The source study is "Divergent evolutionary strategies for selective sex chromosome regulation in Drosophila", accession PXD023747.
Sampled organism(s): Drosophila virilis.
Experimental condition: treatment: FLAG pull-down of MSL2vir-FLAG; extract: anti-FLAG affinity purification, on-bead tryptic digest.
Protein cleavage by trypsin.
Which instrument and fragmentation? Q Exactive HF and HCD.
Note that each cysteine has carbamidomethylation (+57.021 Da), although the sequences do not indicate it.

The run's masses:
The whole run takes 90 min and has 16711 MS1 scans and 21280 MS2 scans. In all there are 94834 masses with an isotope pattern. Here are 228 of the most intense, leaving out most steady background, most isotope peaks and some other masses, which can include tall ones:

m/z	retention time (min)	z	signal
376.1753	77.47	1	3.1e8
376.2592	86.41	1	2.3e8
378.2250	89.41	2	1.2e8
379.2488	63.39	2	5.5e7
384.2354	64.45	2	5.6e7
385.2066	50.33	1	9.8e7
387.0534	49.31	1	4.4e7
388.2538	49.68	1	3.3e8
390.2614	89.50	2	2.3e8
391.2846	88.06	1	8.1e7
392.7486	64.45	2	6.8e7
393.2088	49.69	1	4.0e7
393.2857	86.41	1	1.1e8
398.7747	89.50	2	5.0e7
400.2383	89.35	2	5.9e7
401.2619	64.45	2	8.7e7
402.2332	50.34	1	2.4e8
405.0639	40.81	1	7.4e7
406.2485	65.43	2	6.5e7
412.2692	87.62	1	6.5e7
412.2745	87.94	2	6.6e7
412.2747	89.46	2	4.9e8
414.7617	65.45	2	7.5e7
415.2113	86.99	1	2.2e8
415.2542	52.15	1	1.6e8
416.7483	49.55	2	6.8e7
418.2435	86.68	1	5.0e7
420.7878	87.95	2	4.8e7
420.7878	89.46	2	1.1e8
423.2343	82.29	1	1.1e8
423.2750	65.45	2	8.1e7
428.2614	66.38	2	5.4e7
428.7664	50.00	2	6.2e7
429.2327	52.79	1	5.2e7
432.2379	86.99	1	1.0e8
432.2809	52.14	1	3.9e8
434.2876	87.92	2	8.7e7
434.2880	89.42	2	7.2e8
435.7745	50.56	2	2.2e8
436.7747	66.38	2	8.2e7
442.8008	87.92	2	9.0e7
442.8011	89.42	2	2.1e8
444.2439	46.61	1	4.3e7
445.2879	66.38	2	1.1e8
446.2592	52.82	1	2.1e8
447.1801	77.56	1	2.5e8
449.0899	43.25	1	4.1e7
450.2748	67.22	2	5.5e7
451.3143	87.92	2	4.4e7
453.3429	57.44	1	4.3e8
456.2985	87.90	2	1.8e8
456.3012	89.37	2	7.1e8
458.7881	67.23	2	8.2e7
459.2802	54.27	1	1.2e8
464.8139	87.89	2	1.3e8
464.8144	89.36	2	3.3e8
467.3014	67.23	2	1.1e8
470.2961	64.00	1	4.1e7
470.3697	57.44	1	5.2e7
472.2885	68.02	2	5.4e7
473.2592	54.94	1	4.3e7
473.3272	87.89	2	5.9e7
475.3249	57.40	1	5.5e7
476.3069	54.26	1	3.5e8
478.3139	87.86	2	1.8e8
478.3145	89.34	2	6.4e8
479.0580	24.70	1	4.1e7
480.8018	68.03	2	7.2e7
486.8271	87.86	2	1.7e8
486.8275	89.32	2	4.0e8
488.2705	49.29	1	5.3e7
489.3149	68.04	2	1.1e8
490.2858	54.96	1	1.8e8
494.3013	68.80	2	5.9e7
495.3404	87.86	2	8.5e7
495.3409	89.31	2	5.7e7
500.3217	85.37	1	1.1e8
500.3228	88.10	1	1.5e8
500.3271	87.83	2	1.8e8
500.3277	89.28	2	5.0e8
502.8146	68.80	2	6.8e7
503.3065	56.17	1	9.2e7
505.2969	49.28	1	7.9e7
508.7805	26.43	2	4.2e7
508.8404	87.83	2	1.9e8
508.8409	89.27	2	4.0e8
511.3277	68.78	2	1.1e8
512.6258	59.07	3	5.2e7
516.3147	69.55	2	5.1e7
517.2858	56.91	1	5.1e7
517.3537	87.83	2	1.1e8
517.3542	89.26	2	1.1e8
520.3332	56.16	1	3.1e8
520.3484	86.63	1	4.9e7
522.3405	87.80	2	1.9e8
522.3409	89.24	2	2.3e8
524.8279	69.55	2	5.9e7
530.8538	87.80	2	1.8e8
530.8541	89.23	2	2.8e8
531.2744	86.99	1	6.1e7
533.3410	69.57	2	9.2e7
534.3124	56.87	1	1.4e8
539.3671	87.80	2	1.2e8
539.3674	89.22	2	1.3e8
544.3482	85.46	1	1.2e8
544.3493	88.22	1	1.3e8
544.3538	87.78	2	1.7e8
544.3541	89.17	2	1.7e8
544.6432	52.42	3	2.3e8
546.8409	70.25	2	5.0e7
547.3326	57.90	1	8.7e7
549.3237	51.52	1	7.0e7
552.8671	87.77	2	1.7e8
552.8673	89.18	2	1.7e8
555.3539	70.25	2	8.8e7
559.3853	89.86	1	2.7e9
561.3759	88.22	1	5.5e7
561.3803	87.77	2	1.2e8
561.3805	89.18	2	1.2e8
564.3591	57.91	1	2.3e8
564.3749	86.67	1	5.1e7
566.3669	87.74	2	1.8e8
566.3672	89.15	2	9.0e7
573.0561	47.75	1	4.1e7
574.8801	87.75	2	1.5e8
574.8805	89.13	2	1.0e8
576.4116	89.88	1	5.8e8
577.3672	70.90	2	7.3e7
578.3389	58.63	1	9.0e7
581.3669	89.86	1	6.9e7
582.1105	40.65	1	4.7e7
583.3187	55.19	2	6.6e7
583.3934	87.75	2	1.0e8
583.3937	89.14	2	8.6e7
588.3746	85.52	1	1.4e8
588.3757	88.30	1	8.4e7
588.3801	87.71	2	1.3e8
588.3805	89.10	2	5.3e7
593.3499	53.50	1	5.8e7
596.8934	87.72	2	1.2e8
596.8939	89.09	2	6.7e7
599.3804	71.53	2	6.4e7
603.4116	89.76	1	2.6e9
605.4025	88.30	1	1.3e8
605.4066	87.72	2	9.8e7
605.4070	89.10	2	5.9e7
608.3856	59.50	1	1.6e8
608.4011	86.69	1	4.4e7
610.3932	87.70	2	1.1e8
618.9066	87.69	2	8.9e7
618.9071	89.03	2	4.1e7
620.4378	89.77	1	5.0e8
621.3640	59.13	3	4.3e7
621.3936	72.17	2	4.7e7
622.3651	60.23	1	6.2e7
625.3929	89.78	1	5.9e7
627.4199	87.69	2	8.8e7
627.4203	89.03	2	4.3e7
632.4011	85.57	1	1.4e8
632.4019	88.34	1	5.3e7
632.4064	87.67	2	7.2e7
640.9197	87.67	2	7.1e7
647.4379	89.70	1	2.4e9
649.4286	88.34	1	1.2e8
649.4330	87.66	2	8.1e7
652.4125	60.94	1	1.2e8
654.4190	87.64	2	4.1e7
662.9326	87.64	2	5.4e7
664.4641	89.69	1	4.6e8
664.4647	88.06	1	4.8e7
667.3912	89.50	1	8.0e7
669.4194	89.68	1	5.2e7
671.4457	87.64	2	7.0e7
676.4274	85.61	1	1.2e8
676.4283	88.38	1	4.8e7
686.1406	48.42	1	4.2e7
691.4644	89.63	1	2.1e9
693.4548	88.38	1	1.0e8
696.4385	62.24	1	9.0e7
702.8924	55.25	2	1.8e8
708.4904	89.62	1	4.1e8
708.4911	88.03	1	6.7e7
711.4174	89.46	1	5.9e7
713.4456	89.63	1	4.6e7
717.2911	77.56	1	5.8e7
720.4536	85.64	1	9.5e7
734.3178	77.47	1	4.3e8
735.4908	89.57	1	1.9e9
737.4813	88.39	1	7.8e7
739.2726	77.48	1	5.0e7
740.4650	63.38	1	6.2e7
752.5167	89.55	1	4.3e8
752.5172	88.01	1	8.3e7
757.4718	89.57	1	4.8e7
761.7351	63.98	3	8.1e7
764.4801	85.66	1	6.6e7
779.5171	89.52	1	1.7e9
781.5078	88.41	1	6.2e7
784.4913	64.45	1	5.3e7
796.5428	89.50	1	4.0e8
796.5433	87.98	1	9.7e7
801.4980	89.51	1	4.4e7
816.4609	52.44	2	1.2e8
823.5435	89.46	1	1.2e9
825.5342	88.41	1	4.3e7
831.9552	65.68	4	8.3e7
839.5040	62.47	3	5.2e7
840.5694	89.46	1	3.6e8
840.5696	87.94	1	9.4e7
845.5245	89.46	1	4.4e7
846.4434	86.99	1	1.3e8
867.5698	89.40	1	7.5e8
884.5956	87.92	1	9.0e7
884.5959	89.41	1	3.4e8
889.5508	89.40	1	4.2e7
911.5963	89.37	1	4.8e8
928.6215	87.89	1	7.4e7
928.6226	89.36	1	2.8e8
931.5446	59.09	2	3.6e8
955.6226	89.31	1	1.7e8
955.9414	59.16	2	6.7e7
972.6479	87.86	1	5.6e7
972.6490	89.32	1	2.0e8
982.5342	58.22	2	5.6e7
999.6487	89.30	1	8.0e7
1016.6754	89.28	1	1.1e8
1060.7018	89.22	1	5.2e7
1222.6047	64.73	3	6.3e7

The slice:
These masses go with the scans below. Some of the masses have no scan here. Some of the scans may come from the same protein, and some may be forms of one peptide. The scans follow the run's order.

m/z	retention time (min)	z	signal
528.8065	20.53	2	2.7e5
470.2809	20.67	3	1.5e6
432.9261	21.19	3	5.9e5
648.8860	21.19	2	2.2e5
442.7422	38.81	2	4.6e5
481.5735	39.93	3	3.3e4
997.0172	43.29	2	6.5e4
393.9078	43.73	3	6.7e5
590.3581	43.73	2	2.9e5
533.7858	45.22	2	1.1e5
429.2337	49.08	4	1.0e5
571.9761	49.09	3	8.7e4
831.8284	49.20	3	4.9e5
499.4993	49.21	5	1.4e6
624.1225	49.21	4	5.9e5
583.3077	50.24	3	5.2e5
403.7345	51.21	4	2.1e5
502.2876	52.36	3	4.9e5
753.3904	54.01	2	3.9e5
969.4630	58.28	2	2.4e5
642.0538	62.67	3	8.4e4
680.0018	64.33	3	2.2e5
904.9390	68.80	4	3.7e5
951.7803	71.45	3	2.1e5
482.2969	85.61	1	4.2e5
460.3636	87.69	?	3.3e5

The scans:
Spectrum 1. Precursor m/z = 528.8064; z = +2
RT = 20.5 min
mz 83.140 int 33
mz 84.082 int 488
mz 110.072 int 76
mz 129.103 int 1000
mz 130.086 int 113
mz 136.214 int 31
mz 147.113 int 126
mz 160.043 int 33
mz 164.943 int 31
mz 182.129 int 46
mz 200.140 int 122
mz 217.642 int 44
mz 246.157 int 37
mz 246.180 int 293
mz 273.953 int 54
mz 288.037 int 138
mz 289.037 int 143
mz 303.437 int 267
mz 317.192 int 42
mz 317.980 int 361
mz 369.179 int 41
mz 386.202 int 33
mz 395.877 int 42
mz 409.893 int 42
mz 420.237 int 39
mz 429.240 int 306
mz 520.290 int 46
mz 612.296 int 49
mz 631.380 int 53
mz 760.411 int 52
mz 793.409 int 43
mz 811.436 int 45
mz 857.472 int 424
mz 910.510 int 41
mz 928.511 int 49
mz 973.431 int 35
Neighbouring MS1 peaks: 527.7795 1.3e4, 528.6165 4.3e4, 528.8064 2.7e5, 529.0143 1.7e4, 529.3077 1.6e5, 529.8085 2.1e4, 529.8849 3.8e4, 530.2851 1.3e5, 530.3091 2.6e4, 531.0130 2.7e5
Candidate: KAPEAAKDVK [near certain]
Annotation: 129.10 [y1-H2O], 84.08 [immonium K-NH3], 857.47 [y8], 429.24 [y8^2], 246.18 [y2], 147.11 [y1], 200.14 [b2], 130.09 [y1-NH3], 631.38 [y6], 760.41 [y7], 928.51 [y9], 612.30 [PEAAKD internal], 520.29 [precursor-NH3^2], 182.13 [b2-H2O], 811.44 [b8], 793.41 [b8-H2O], 910.51 [b9], 369.18 [APEA internal], 420.24 [y8-H2O^2], 386.20 [AAKD internal]

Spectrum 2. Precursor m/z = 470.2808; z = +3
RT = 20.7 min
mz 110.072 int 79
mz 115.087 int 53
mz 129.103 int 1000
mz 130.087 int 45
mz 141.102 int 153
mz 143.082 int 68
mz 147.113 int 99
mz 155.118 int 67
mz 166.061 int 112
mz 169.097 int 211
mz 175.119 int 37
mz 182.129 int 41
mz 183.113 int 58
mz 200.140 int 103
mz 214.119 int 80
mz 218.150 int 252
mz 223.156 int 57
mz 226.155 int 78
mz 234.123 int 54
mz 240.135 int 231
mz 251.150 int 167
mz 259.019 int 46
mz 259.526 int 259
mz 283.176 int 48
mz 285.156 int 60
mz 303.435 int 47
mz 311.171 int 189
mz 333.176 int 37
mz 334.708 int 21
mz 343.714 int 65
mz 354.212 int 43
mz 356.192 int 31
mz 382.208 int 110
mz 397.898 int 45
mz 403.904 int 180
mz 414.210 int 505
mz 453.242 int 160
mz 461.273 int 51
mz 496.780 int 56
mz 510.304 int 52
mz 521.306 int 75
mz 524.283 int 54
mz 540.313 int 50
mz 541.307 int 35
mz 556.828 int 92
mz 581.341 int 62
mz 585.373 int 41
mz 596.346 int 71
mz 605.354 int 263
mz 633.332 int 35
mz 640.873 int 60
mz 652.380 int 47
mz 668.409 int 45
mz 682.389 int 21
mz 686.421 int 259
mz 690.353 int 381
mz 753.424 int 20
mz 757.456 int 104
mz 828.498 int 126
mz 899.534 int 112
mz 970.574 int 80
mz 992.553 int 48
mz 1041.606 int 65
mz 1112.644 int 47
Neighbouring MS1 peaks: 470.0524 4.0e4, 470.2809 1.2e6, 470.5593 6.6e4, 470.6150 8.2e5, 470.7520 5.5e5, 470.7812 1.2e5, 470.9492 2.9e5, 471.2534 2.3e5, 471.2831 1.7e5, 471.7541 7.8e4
Candidate: PAAAKPAAAKDAAKK [toss-up]; or KPAAAKPAAAKDAAK [long shot]
Another sequence also explains some of the peaks.
Annotation (top candidate): 129.10 [y1-H2O], 240.14 [b3], 169.10 [b2], 311.17 [b4], 141.10 [a2], 147.11 [y1], 970.57 [y10], 496.78 [b11^2], 283.18 [a4], 992.55 [b11], 130.09 [y1-NH3]

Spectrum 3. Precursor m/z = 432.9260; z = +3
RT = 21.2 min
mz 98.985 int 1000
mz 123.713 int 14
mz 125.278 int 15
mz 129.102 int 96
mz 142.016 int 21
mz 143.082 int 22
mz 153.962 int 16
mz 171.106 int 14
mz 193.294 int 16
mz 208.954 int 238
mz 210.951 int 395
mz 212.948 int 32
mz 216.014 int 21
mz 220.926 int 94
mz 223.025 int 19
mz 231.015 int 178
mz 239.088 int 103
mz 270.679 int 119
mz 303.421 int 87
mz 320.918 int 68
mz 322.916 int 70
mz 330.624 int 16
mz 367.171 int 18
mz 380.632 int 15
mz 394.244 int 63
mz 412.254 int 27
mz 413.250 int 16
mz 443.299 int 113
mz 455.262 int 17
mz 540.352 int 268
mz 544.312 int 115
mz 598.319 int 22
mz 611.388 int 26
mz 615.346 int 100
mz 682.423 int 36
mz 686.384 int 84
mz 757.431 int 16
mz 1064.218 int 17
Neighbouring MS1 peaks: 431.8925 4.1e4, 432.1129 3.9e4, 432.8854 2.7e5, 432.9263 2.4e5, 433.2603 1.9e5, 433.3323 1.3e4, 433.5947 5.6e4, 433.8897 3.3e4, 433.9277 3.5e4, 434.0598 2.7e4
Candidate: KAATTAAAAPPAKK [very likely]
Annotation: 540.35 [y5], 270.68 [y5^2], 544.31 [b6], 443.30 [y4], 615.35 [b7], 129.10 [y1-H2O], 686.38 [b8], 394.24 [PPAK internal], 682.42 [y7], 611.39 [y6], 598.32 [b7-NH3], 455.26 [b5-H2O]

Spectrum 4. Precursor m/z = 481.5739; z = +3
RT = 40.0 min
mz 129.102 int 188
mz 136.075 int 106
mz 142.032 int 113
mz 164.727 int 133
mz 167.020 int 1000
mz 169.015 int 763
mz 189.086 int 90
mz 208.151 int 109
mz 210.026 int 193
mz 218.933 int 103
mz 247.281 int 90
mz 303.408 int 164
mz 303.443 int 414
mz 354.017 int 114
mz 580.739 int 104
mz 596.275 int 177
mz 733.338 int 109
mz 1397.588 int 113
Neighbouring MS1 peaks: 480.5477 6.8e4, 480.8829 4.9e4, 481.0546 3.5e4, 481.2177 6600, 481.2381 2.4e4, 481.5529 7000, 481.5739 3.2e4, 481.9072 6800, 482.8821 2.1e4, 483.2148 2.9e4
Candidate: unassigned

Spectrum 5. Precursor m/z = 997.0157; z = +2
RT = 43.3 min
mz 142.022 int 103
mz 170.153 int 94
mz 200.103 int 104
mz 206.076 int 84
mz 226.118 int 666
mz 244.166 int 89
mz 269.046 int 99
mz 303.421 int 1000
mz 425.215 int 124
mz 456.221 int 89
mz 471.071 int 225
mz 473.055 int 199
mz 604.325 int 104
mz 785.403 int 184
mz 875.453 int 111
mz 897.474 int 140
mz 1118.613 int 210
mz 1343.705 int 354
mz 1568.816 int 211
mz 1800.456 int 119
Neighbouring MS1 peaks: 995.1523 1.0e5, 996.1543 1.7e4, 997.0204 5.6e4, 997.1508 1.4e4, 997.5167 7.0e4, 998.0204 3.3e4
Candidate: AQPQPQPQPQAQPQPQPK [very likely]
Annotation: 1343.71 [y12], 1568.82 [y14], 897.47 [y16^2], 425.22 [b4], 200.10 [b2], 244.17 [y2]

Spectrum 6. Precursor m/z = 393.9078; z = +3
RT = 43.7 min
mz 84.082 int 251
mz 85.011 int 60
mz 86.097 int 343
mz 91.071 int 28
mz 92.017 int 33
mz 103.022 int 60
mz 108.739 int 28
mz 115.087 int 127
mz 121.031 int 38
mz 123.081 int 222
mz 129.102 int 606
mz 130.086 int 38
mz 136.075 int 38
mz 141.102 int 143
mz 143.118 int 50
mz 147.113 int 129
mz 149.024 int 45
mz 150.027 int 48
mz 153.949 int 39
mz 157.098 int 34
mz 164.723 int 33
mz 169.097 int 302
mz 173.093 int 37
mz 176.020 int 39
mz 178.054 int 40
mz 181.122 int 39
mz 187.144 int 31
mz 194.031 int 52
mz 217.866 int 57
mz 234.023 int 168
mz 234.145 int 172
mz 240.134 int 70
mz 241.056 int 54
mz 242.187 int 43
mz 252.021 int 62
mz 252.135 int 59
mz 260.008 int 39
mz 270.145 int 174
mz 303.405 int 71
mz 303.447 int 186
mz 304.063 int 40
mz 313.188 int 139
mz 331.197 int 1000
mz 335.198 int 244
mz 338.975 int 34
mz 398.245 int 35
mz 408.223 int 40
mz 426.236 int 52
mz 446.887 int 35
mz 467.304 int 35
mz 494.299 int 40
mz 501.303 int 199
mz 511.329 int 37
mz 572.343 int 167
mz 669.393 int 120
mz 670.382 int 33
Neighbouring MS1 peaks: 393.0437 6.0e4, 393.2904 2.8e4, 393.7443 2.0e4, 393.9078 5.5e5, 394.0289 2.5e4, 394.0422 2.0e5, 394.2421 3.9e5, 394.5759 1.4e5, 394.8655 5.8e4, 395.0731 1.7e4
Candidate: LKPATPAAVPSK [near certain]
Annotation: 331.20 [y3], 129.10 [y1-H2O], 86.10 [immonium L/I], 169.10 [PA internal], 84.08 [immonium K-NH3], 335.20 [y7^2], 501.30 [y5], 270.15 [PAT internal], 234.15 [y2], 572.34 [y6], 141.10 [PA-CO internal], 313.19 [y3-H2O], 147.11 [y1], 669.39 [y7], 240.13 [PAA internal], 252.14 [PAT-H2O internal], 242.19 [b2], 494.30 [b5-NH3], 130.09 [y1-NH3], 511.33 [b5], 173.09 [AT internal], 157.10 [y3-H2O^2]

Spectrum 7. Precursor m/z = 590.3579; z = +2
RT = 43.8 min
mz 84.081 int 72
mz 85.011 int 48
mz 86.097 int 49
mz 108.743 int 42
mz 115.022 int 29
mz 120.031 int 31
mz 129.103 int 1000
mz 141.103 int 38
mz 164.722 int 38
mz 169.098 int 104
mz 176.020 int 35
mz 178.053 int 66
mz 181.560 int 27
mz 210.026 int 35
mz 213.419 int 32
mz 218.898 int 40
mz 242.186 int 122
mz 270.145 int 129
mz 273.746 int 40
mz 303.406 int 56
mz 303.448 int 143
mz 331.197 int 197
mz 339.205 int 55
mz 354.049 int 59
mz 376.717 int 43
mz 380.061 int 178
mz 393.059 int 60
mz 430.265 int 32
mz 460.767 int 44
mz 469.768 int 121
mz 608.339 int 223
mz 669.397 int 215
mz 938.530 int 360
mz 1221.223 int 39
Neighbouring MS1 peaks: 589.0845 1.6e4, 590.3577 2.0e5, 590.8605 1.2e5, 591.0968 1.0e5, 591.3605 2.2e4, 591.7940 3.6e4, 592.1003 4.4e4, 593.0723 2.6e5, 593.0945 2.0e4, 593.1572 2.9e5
Same neutral mass as scan 6, in a different charge state and at about the same time. Shared peaks include that scan's b2, y3 and y7.
Candidate: LKPATPAAVPSK [very likely]
Annotation: 129.10 [y1-H2O], 938.53 [y10], 669.40 [y7], 331.20 [y3], 270.15 [PAT internal], 242.19 [b2], 469.77 [y10^2], 84.08 [immonium K-NH3], 339.21 [PAAV internal], 86.10 [immonium L/I], 460.77 [y10-H2O^2], 376.72 [y8-H2O^2], 430.27 [y4]

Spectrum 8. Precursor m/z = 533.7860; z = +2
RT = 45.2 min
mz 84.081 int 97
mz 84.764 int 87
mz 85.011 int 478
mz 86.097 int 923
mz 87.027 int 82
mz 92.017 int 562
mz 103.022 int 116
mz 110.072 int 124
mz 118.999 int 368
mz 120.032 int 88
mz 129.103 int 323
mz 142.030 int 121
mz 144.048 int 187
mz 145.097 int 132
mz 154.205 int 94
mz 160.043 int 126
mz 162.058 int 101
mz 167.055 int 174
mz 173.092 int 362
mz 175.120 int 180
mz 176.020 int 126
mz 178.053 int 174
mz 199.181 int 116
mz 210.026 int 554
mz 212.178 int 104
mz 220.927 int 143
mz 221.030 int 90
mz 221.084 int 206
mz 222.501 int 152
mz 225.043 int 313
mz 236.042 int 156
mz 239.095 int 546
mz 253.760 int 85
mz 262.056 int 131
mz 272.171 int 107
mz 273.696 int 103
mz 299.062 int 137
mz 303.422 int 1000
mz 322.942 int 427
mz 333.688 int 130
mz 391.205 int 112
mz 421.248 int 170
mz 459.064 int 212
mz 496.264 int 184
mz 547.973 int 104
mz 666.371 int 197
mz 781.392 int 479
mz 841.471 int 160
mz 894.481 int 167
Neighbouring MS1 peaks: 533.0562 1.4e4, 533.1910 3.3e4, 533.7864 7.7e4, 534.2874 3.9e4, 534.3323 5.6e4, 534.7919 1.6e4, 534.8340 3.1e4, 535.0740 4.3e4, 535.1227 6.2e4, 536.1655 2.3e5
Candidate: ATIDGLHSPR [near certain]
Annotation: 86.10 [immonium L/I], 781.39 [y7], 173.09 [b2], 666.37 [y6], 496.26 [y4], 175.12 [y1], 894.48 [y8], 145.10 [a2], 333.69 [y6^2], 110.07 [immonium H], 391.21 [y7^2], 272.17 [y2]

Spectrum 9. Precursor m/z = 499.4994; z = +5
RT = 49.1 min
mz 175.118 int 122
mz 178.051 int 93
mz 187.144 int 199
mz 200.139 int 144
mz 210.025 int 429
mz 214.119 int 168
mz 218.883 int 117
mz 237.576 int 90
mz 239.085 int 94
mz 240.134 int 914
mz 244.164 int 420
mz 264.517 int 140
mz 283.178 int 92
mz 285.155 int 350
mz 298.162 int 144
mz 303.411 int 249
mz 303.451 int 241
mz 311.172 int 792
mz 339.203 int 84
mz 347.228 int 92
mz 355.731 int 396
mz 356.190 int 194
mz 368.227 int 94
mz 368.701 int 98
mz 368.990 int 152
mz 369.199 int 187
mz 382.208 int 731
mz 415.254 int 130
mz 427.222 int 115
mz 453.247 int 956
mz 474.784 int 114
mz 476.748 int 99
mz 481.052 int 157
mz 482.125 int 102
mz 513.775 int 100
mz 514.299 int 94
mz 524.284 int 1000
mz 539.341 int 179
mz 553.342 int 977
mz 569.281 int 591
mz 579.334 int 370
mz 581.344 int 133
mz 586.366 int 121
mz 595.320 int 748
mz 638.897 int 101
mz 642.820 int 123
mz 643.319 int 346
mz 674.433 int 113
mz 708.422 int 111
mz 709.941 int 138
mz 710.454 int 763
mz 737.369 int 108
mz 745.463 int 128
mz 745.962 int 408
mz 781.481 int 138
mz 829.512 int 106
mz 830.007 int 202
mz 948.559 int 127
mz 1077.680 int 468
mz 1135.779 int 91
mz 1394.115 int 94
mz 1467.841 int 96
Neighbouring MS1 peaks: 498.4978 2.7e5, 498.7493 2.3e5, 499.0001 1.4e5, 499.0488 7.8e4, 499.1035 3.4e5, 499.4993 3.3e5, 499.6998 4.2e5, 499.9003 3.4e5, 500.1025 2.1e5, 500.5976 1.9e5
Candidate: APAAAAAAAAVPAAAAAKPAAKPAVAKPK [near certain]
Annotation: 524.28 [b7], 553.34 [y18^3], 453.25 [b6], 240.13 [b3], 311.17 [b4], 710.45 [y7], 595.32 [b8], 382.21 [b5], 1077.68 [y11], 244.16 [y2], 355.73 [y7^2], 285.16 [AAAA internal], 830.01 [y18^2 iso1], 539.34 [y11^2], 214.12 [AAA internal], 200.14 [AK internal], 709.94 [y15^2], 745.46 [y16^2], 586.37 [y19^3], 674.43 [y14^2], 829.51 [y18^2], 368.23 [AAKP internal], 283.18 [a4], 339.20 [AAVP internal]

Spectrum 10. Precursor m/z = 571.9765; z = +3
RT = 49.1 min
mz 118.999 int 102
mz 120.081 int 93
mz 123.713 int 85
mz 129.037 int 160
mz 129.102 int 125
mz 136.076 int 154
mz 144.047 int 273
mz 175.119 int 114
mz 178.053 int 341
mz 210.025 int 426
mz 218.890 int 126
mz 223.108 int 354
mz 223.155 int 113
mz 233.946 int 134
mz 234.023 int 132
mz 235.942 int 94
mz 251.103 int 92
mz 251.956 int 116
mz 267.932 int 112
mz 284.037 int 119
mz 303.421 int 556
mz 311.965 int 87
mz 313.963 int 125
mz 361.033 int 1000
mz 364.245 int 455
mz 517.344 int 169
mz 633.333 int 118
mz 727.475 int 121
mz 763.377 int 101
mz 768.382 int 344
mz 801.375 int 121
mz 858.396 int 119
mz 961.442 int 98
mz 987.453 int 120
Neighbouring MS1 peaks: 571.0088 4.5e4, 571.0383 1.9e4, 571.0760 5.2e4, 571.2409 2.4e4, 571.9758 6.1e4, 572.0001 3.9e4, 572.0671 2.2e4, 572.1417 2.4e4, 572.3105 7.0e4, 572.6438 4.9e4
Candidate: TAERDIDGEPLKTLR [very likely]
Annotation: 364.25 [y6^2], 517.34 [y4], 801.38 [b7], 858.40 [b8], 175.12 [y1]

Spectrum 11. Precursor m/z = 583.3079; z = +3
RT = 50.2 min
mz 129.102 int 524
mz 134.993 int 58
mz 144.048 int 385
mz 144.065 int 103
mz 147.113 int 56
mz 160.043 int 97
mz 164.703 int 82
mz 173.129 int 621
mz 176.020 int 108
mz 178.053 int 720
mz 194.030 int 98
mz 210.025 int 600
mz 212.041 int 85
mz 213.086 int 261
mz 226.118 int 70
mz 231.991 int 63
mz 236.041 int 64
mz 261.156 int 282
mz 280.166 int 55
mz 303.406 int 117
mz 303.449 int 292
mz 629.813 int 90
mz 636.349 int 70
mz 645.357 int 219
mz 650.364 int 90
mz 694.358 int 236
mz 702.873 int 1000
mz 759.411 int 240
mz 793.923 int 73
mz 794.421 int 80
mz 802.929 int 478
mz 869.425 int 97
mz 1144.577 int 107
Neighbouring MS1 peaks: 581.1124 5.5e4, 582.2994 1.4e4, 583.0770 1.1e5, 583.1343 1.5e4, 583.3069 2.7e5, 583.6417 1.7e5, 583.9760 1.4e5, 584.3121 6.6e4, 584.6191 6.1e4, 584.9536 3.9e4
Candidate: [Acetyl]-TSLDQNRLQNFKNK [near certain]
Annotation: 702.87 [y11^2], 129.10 [y1-H2O], 802.93 [y13^2], 261.16 [y2], 213.09 [b2-H2O], 759.41 [y12^2], 694.36 [y11-NH3^2], 645.36 [y10^2], 144.07 [b1], 650.36 [y5], 794.42 [y13-NH3^2], 793.92 [y13-H2O^2], 147.11 [y1]

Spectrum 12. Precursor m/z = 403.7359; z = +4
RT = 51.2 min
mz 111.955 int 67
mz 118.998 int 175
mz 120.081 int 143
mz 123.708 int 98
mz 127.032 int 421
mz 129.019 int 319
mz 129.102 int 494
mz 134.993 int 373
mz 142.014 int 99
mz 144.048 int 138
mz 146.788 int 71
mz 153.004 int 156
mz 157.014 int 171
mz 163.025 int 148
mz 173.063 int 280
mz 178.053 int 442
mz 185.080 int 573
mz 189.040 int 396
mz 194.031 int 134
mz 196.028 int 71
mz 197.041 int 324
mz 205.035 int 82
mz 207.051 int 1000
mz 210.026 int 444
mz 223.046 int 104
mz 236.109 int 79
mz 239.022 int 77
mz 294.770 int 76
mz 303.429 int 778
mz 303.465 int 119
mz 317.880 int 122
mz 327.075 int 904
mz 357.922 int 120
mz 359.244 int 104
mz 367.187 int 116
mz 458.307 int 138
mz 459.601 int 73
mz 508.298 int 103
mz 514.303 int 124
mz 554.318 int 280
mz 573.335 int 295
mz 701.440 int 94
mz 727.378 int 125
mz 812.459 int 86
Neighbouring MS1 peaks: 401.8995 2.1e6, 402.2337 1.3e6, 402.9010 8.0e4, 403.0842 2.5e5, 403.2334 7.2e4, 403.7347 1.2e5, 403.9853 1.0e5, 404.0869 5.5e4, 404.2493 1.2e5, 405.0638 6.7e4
Candidate: APSRDTLGIKDVAIR [toss-up]
Annotation: 573.34 [y5], 458.31 [y4], 514.30 [y14^3], 359.24 [y3], 701.44 [y6]

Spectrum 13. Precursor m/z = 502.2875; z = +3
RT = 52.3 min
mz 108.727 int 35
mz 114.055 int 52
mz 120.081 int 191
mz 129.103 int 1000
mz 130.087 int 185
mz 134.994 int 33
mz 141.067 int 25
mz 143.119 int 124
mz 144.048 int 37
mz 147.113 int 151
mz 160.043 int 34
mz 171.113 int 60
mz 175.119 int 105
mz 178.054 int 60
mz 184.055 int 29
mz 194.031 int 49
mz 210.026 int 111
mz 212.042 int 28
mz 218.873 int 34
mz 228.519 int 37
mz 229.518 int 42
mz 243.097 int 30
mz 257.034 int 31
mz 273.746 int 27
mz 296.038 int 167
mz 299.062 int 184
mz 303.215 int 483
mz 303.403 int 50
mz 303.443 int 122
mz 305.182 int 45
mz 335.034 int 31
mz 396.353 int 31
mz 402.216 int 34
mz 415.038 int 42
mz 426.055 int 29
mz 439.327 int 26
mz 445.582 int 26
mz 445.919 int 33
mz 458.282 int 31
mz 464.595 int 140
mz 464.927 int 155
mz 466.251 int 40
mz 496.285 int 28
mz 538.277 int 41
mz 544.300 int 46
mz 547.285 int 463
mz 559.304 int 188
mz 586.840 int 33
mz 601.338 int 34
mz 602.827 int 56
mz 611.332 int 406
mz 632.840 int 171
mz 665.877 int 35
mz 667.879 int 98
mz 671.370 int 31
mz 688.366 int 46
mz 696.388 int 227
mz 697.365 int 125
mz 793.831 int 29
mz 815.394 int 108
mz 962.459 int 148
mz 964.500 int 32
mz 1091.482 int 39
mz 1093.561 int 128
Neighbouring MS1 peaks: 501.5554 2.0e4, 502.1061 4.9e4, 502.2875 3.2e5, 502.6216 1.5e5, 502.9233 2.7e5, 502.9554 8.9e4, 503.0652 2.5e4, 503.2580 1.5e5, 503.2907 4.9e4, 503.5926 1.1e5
Candidate: LGLKGEADRFIGTK [near certain]
Annotation: 129.10 [y1-H2O], 547.29 [y10^2], 611.33 [y11^2], 696.39 [y13^2], 120.08 [immonium F], 130.09 [y1-NH3], 464.93 [y13^3 iso1], 147.11 [y1], 464.60 [y13^3], 1093.56 [y10], 143.12 [a2], 667.88 [y12^2], 171.11 [b2], 602.83 [y11-NH3^2], 544.30 [b10^2], 305.18 [y3], 538.28 [y10-H2O^2], 671.37 [b13-NH3^2], 496.29 [precursor-H2O^3]

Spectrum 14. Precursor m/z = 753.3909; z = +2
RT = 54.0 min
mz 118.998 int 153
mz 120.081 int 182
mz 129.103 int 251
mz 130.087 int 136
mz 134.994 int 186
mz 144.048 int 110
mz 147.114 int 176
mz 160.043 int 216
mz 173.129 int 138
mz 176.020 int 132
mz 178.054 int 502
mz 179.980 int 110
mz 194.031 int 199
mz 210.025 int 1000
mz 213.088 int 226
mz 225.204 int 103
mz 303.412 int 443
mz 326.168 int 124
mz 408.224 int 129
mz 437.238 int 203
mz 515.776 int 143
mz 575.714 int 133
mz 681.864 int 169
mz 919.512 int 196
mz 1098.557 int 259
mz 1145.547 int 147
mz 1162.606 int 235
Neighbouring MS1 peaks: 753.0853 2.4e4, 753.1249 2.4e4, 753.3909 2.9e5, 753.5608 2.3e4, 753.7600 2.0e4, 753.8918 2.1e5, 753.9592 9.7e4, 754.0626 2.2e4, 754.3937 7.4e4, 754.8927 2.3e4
Against scan 11, the neutral mass is about 242.13 Da lighter. Shared peaks include scan 11's y1. Shifted by that mass, divided by the ion's charge: that scan's y5 to 408.22 (y3 here), y13^2 to 681.86 (y11^2 here).
Candidate: [Acetyl]-TSLDQNRLQNFK [very likely]
Annotation: 1098.56 [b9], 129.10 [y1-H2O], 1162.61 [y9], 213.09 [b2-H2O], 919.51 [y7], 120.08 [immonium F], 147.11 [y1], 681.86 [y11^2], 515.78 [y8-NH3^2], 130.09 [y1-NH3], 408.22 [y3], 326.17 [b3-H2O]

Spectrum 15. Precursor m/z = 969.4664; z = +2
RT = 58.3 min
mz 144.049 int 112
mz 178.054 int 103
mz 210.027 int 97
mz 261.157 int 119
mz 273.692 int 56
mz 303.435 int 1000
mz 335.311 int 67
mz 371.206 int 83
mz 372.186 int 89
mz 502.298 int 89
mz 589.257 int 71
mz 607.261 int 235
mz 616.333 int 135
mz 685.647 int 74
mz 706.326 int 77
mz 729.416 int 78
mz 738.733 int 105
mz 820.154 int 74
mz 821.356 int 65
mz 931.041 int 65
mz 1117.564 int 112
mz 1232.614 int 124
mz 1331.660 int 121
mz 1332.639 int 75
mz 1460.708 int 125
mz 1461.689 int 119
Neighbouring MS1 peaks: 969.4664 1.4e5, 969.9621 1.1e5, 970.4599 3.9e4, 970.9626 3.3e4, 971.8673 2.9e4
Candidate: MSMKEVDEQMLNIQNK [very likely]
Annotation: 607.26 [b5], 616.33 [y5], 1460.71 [y12], 1232.61 [y10], 1331.66 [y11], 261.16 [y2], 1117.56 [y9], 372.19 [y3-NH3], 502.30 [y4], 371.21 [y3-H2O], 729.42 [y6], 706.33 [b6], 589.26 [b5-H2O], 821.36 [b7]

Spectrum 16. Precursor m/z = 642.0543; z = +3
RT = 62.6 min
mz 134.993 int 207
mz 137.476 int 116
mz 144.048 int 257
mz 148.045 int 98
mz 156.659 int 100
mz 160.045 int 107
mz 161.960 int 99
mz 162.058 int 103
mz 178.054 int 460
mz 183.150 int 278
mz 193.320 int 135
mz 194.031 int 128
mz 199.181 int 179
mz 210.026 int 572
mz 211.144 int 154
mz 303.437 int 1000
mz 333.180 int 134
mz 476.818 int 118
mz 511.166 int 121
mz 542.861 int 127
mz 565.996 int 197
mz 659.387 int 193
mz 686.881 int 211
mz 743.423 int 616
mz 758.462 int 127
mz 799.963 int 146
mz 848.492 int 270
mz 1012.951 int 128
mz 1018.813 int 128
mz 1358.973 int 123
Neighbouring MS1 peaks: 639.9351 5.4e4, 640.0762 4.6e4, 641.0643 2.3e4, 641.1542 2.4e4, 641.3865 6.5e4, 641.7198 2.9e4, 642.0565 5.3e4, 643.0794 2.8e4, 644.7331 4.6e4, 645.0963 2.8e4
Candidate: LIPLLGNSEVKVQTAALR with an M+2 precursor [very likely]
Annotation: 743.42 [y14^2], 848.49 [y16^2], 686.88 [y13^2], 566.00 [y16^3], 659.39 [y6], 199.18 [a2], 799.96 [y15^2], 758.46 [y7]

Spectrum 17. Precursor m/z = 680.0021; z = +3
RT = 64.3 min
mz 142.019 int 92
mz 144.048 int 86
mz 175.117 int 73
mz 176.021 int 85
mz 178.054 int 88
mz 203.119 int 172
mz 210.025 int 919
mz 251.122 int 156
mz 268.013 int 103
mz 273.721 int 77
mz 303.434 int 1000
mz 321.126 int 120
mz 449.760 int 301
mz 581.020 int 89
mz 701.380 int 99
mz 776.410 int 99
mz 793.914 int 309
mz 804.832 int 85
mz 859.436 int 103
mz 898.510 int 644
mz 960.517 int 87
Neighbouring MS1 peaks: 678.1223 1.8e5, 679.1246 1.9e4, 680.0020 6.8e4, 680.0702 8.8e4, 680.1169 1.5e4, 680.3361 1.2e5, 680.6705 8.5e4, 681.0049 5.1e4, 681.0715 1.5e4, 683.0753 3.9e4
Candidate: [Acetyl]-MFMNANLFEPGKSKPER [very likely]
Annotation: 898.51 [y8], 793.91 [y14^2], 449.76 [y8^2], 321.13 [b2], 859.44 [y15^2], 701.38 [y12^2], 175.12 [y1]

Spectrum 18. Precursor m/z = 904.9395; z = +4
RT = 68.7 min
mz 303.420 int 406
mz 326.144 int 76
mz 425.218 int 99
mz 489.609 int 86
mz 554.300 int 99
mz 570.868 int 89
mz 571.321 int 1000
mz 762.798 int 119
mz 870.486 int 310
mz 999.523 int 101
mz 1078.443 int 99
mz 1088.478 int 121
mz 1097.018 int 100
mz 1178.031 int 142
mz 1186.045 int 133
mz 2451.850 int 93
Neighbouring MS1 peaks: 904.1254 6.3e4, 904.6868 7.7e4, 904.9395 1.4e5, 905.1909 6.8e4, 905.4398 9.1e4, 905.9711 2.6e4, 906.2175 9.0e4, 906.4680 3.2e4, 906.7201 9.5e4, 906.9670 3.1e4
Candidate: MSMKEVDEQMLNIQNKNSSYFVEWIPNNVK with an M+1 precursor [toss-up]
Annotation: 571.32 [y5], 870.49 [y7], 1186.05 [b20^2], 999.52 [y8], 1078.44 [b9], 554.30 [y5-NH3], 425.22 [PNNV internal], 326.14 [PNN internal]

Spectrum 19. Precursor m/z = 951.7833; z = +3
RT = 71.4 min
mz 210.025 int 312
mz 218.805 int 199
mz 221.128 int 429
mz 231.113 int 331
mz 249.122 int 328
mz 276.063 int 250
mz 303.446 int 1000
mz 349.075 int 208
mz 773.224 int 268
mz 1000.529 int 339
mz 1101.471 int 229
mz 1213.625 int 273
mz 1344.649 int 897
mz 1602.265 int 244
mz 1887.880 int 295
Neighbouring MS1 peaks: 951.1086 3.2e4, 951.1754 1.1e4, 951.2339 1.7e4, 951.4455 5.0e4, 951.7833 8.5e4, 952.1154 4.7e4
Candidate: FTIDCTNIAEDNIMDVADFEKYVK with an M+2 precursor [toss-up]
Annotation: 1344.65 [y11], 221.13 [a2], 231.11 [b2-H2O], 249.12 [b2], 1213.63 [y10], 276.06 [DC internal]

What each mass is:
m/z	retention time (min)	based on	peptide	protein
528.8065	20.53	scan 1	KAPEAAKDVK	Large ribosomal subunit protein eL22 (B4MER5)
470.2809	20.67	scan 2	PAAAKPAAAKDAAKK (uncertain)	-
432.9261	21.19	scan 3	KAATTAAAAPPAKK	Large ribosomal subunit protein eL22 (B4MER5)
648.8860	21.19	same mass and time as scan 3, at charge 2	KAATTAAAAPPAKK	Large ribosomal subunit protein eL22 (B4MER5)
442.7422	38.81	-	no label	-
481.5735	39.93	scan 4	no label	-
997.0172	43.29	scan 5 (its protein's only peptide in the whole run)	AQPQPQPQPQAQPQPQPK	Uncharacterized protein (A0A0Q9WQJ8) (rests on one peptide)
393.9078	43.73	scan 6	LKPATPAAVPSK	Large ribosomal subunit protein eL22 (B4MER5)
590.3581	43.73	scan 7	LKPATPAAVPSK	Large ribosomal subunit protein eL22 (B4MER5)
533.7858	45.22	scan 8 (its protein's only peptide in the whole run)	ATIDGLHSPR	Transcription termination factor 2 (B4M500) (rests on one peptide)
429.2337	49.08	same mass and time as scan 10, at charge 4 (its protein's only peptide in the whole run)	TAERDIDGEPLKTLR	MOSC domain-containing protein (B4LNG0) (rests on one peptide)
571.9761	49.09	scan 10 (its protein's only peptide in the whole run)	TAERDIDGEPLKTLR	MOSC domain-containing protein (B4LNG0) (rests on one peptide)
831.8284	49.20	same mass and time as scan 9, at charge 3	APAAAAAAAAVPAAAAAKPAAKPAVAKPK	Large ribosomal subunit protein eL22 (B4MER5)
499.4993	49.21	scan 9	APAAAAAAAAVPAAAAAKPAAKPAVAKPK	Large ribosomal subunit protein eL22 (B4MER5)
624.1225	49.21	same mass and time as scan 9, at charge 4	APAAAAAAAAVPAAAAAKPAAKPAVAKPK	Large ribosomal subunit protein eL22 (B4MER5)
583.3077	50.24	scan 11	[Acetyl]-TSLDQNRLQNFKNK	Importin subunit alpha (B4M4B9)
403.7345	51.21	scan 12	APSRDTLGIKDVAIR (uncertain)	Nucleolar GTP-binding protein 1 (B4LN40), if the peptide is right
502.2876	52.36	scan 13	LGLKGEADRFIGTK	Nucleolar GTP-binding protein 1 (B4LN40)
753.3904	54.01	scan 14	[Acetyl]-TSLDQNRLQNFK	Importin subunit alpha (B4M4B9)
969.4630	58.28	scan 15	MSMKEVDEQMLNIQNK	Tubulin beta chain (B4LNW8)
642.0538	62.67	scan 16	LIPLLGNSEVKVQTAALR with an M+2 precursor	Importin subunit alpha (B4M4B9)
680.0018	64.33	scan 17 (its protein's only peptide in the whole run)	[Acetyl]-MFMNANLFEPGKSKPER	Exosome complex component RRP45 (B4LC44) (rests on one peptide)
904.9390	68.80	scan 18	MSMKEVDEQMLNIQNKNSSYFVEWIPNNVK with an M+1 precursor (uncertain)	Tubulin beta chain (B4LNW8), if the peptide is right
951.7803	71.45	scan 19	FTIDCTNIAEDNIMDVADFEKYVK with an M+2 precursor (uncertain)	Large ribosomal subunit protein eL22 (B4MER5), if the peptide is right
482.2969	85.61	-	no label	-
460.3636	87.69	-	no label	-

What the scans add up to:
- Scans 1, 3, 6, 7 and 9: 4 peptides of Large ribosomal subunit protein eL22 (Dvir\GJ14723, B4MER5). These scans cover residues 52-61, 110-123 and 132-172 of its 299 residues. Scan 19 may belong here too.
- Scans 11, 14 and 16: 3 peptides of Importin subunit alpha (Dvir\GJ10266, B4M4B9). These scans cover residues 2-15 and 284-301 of its 513 residues.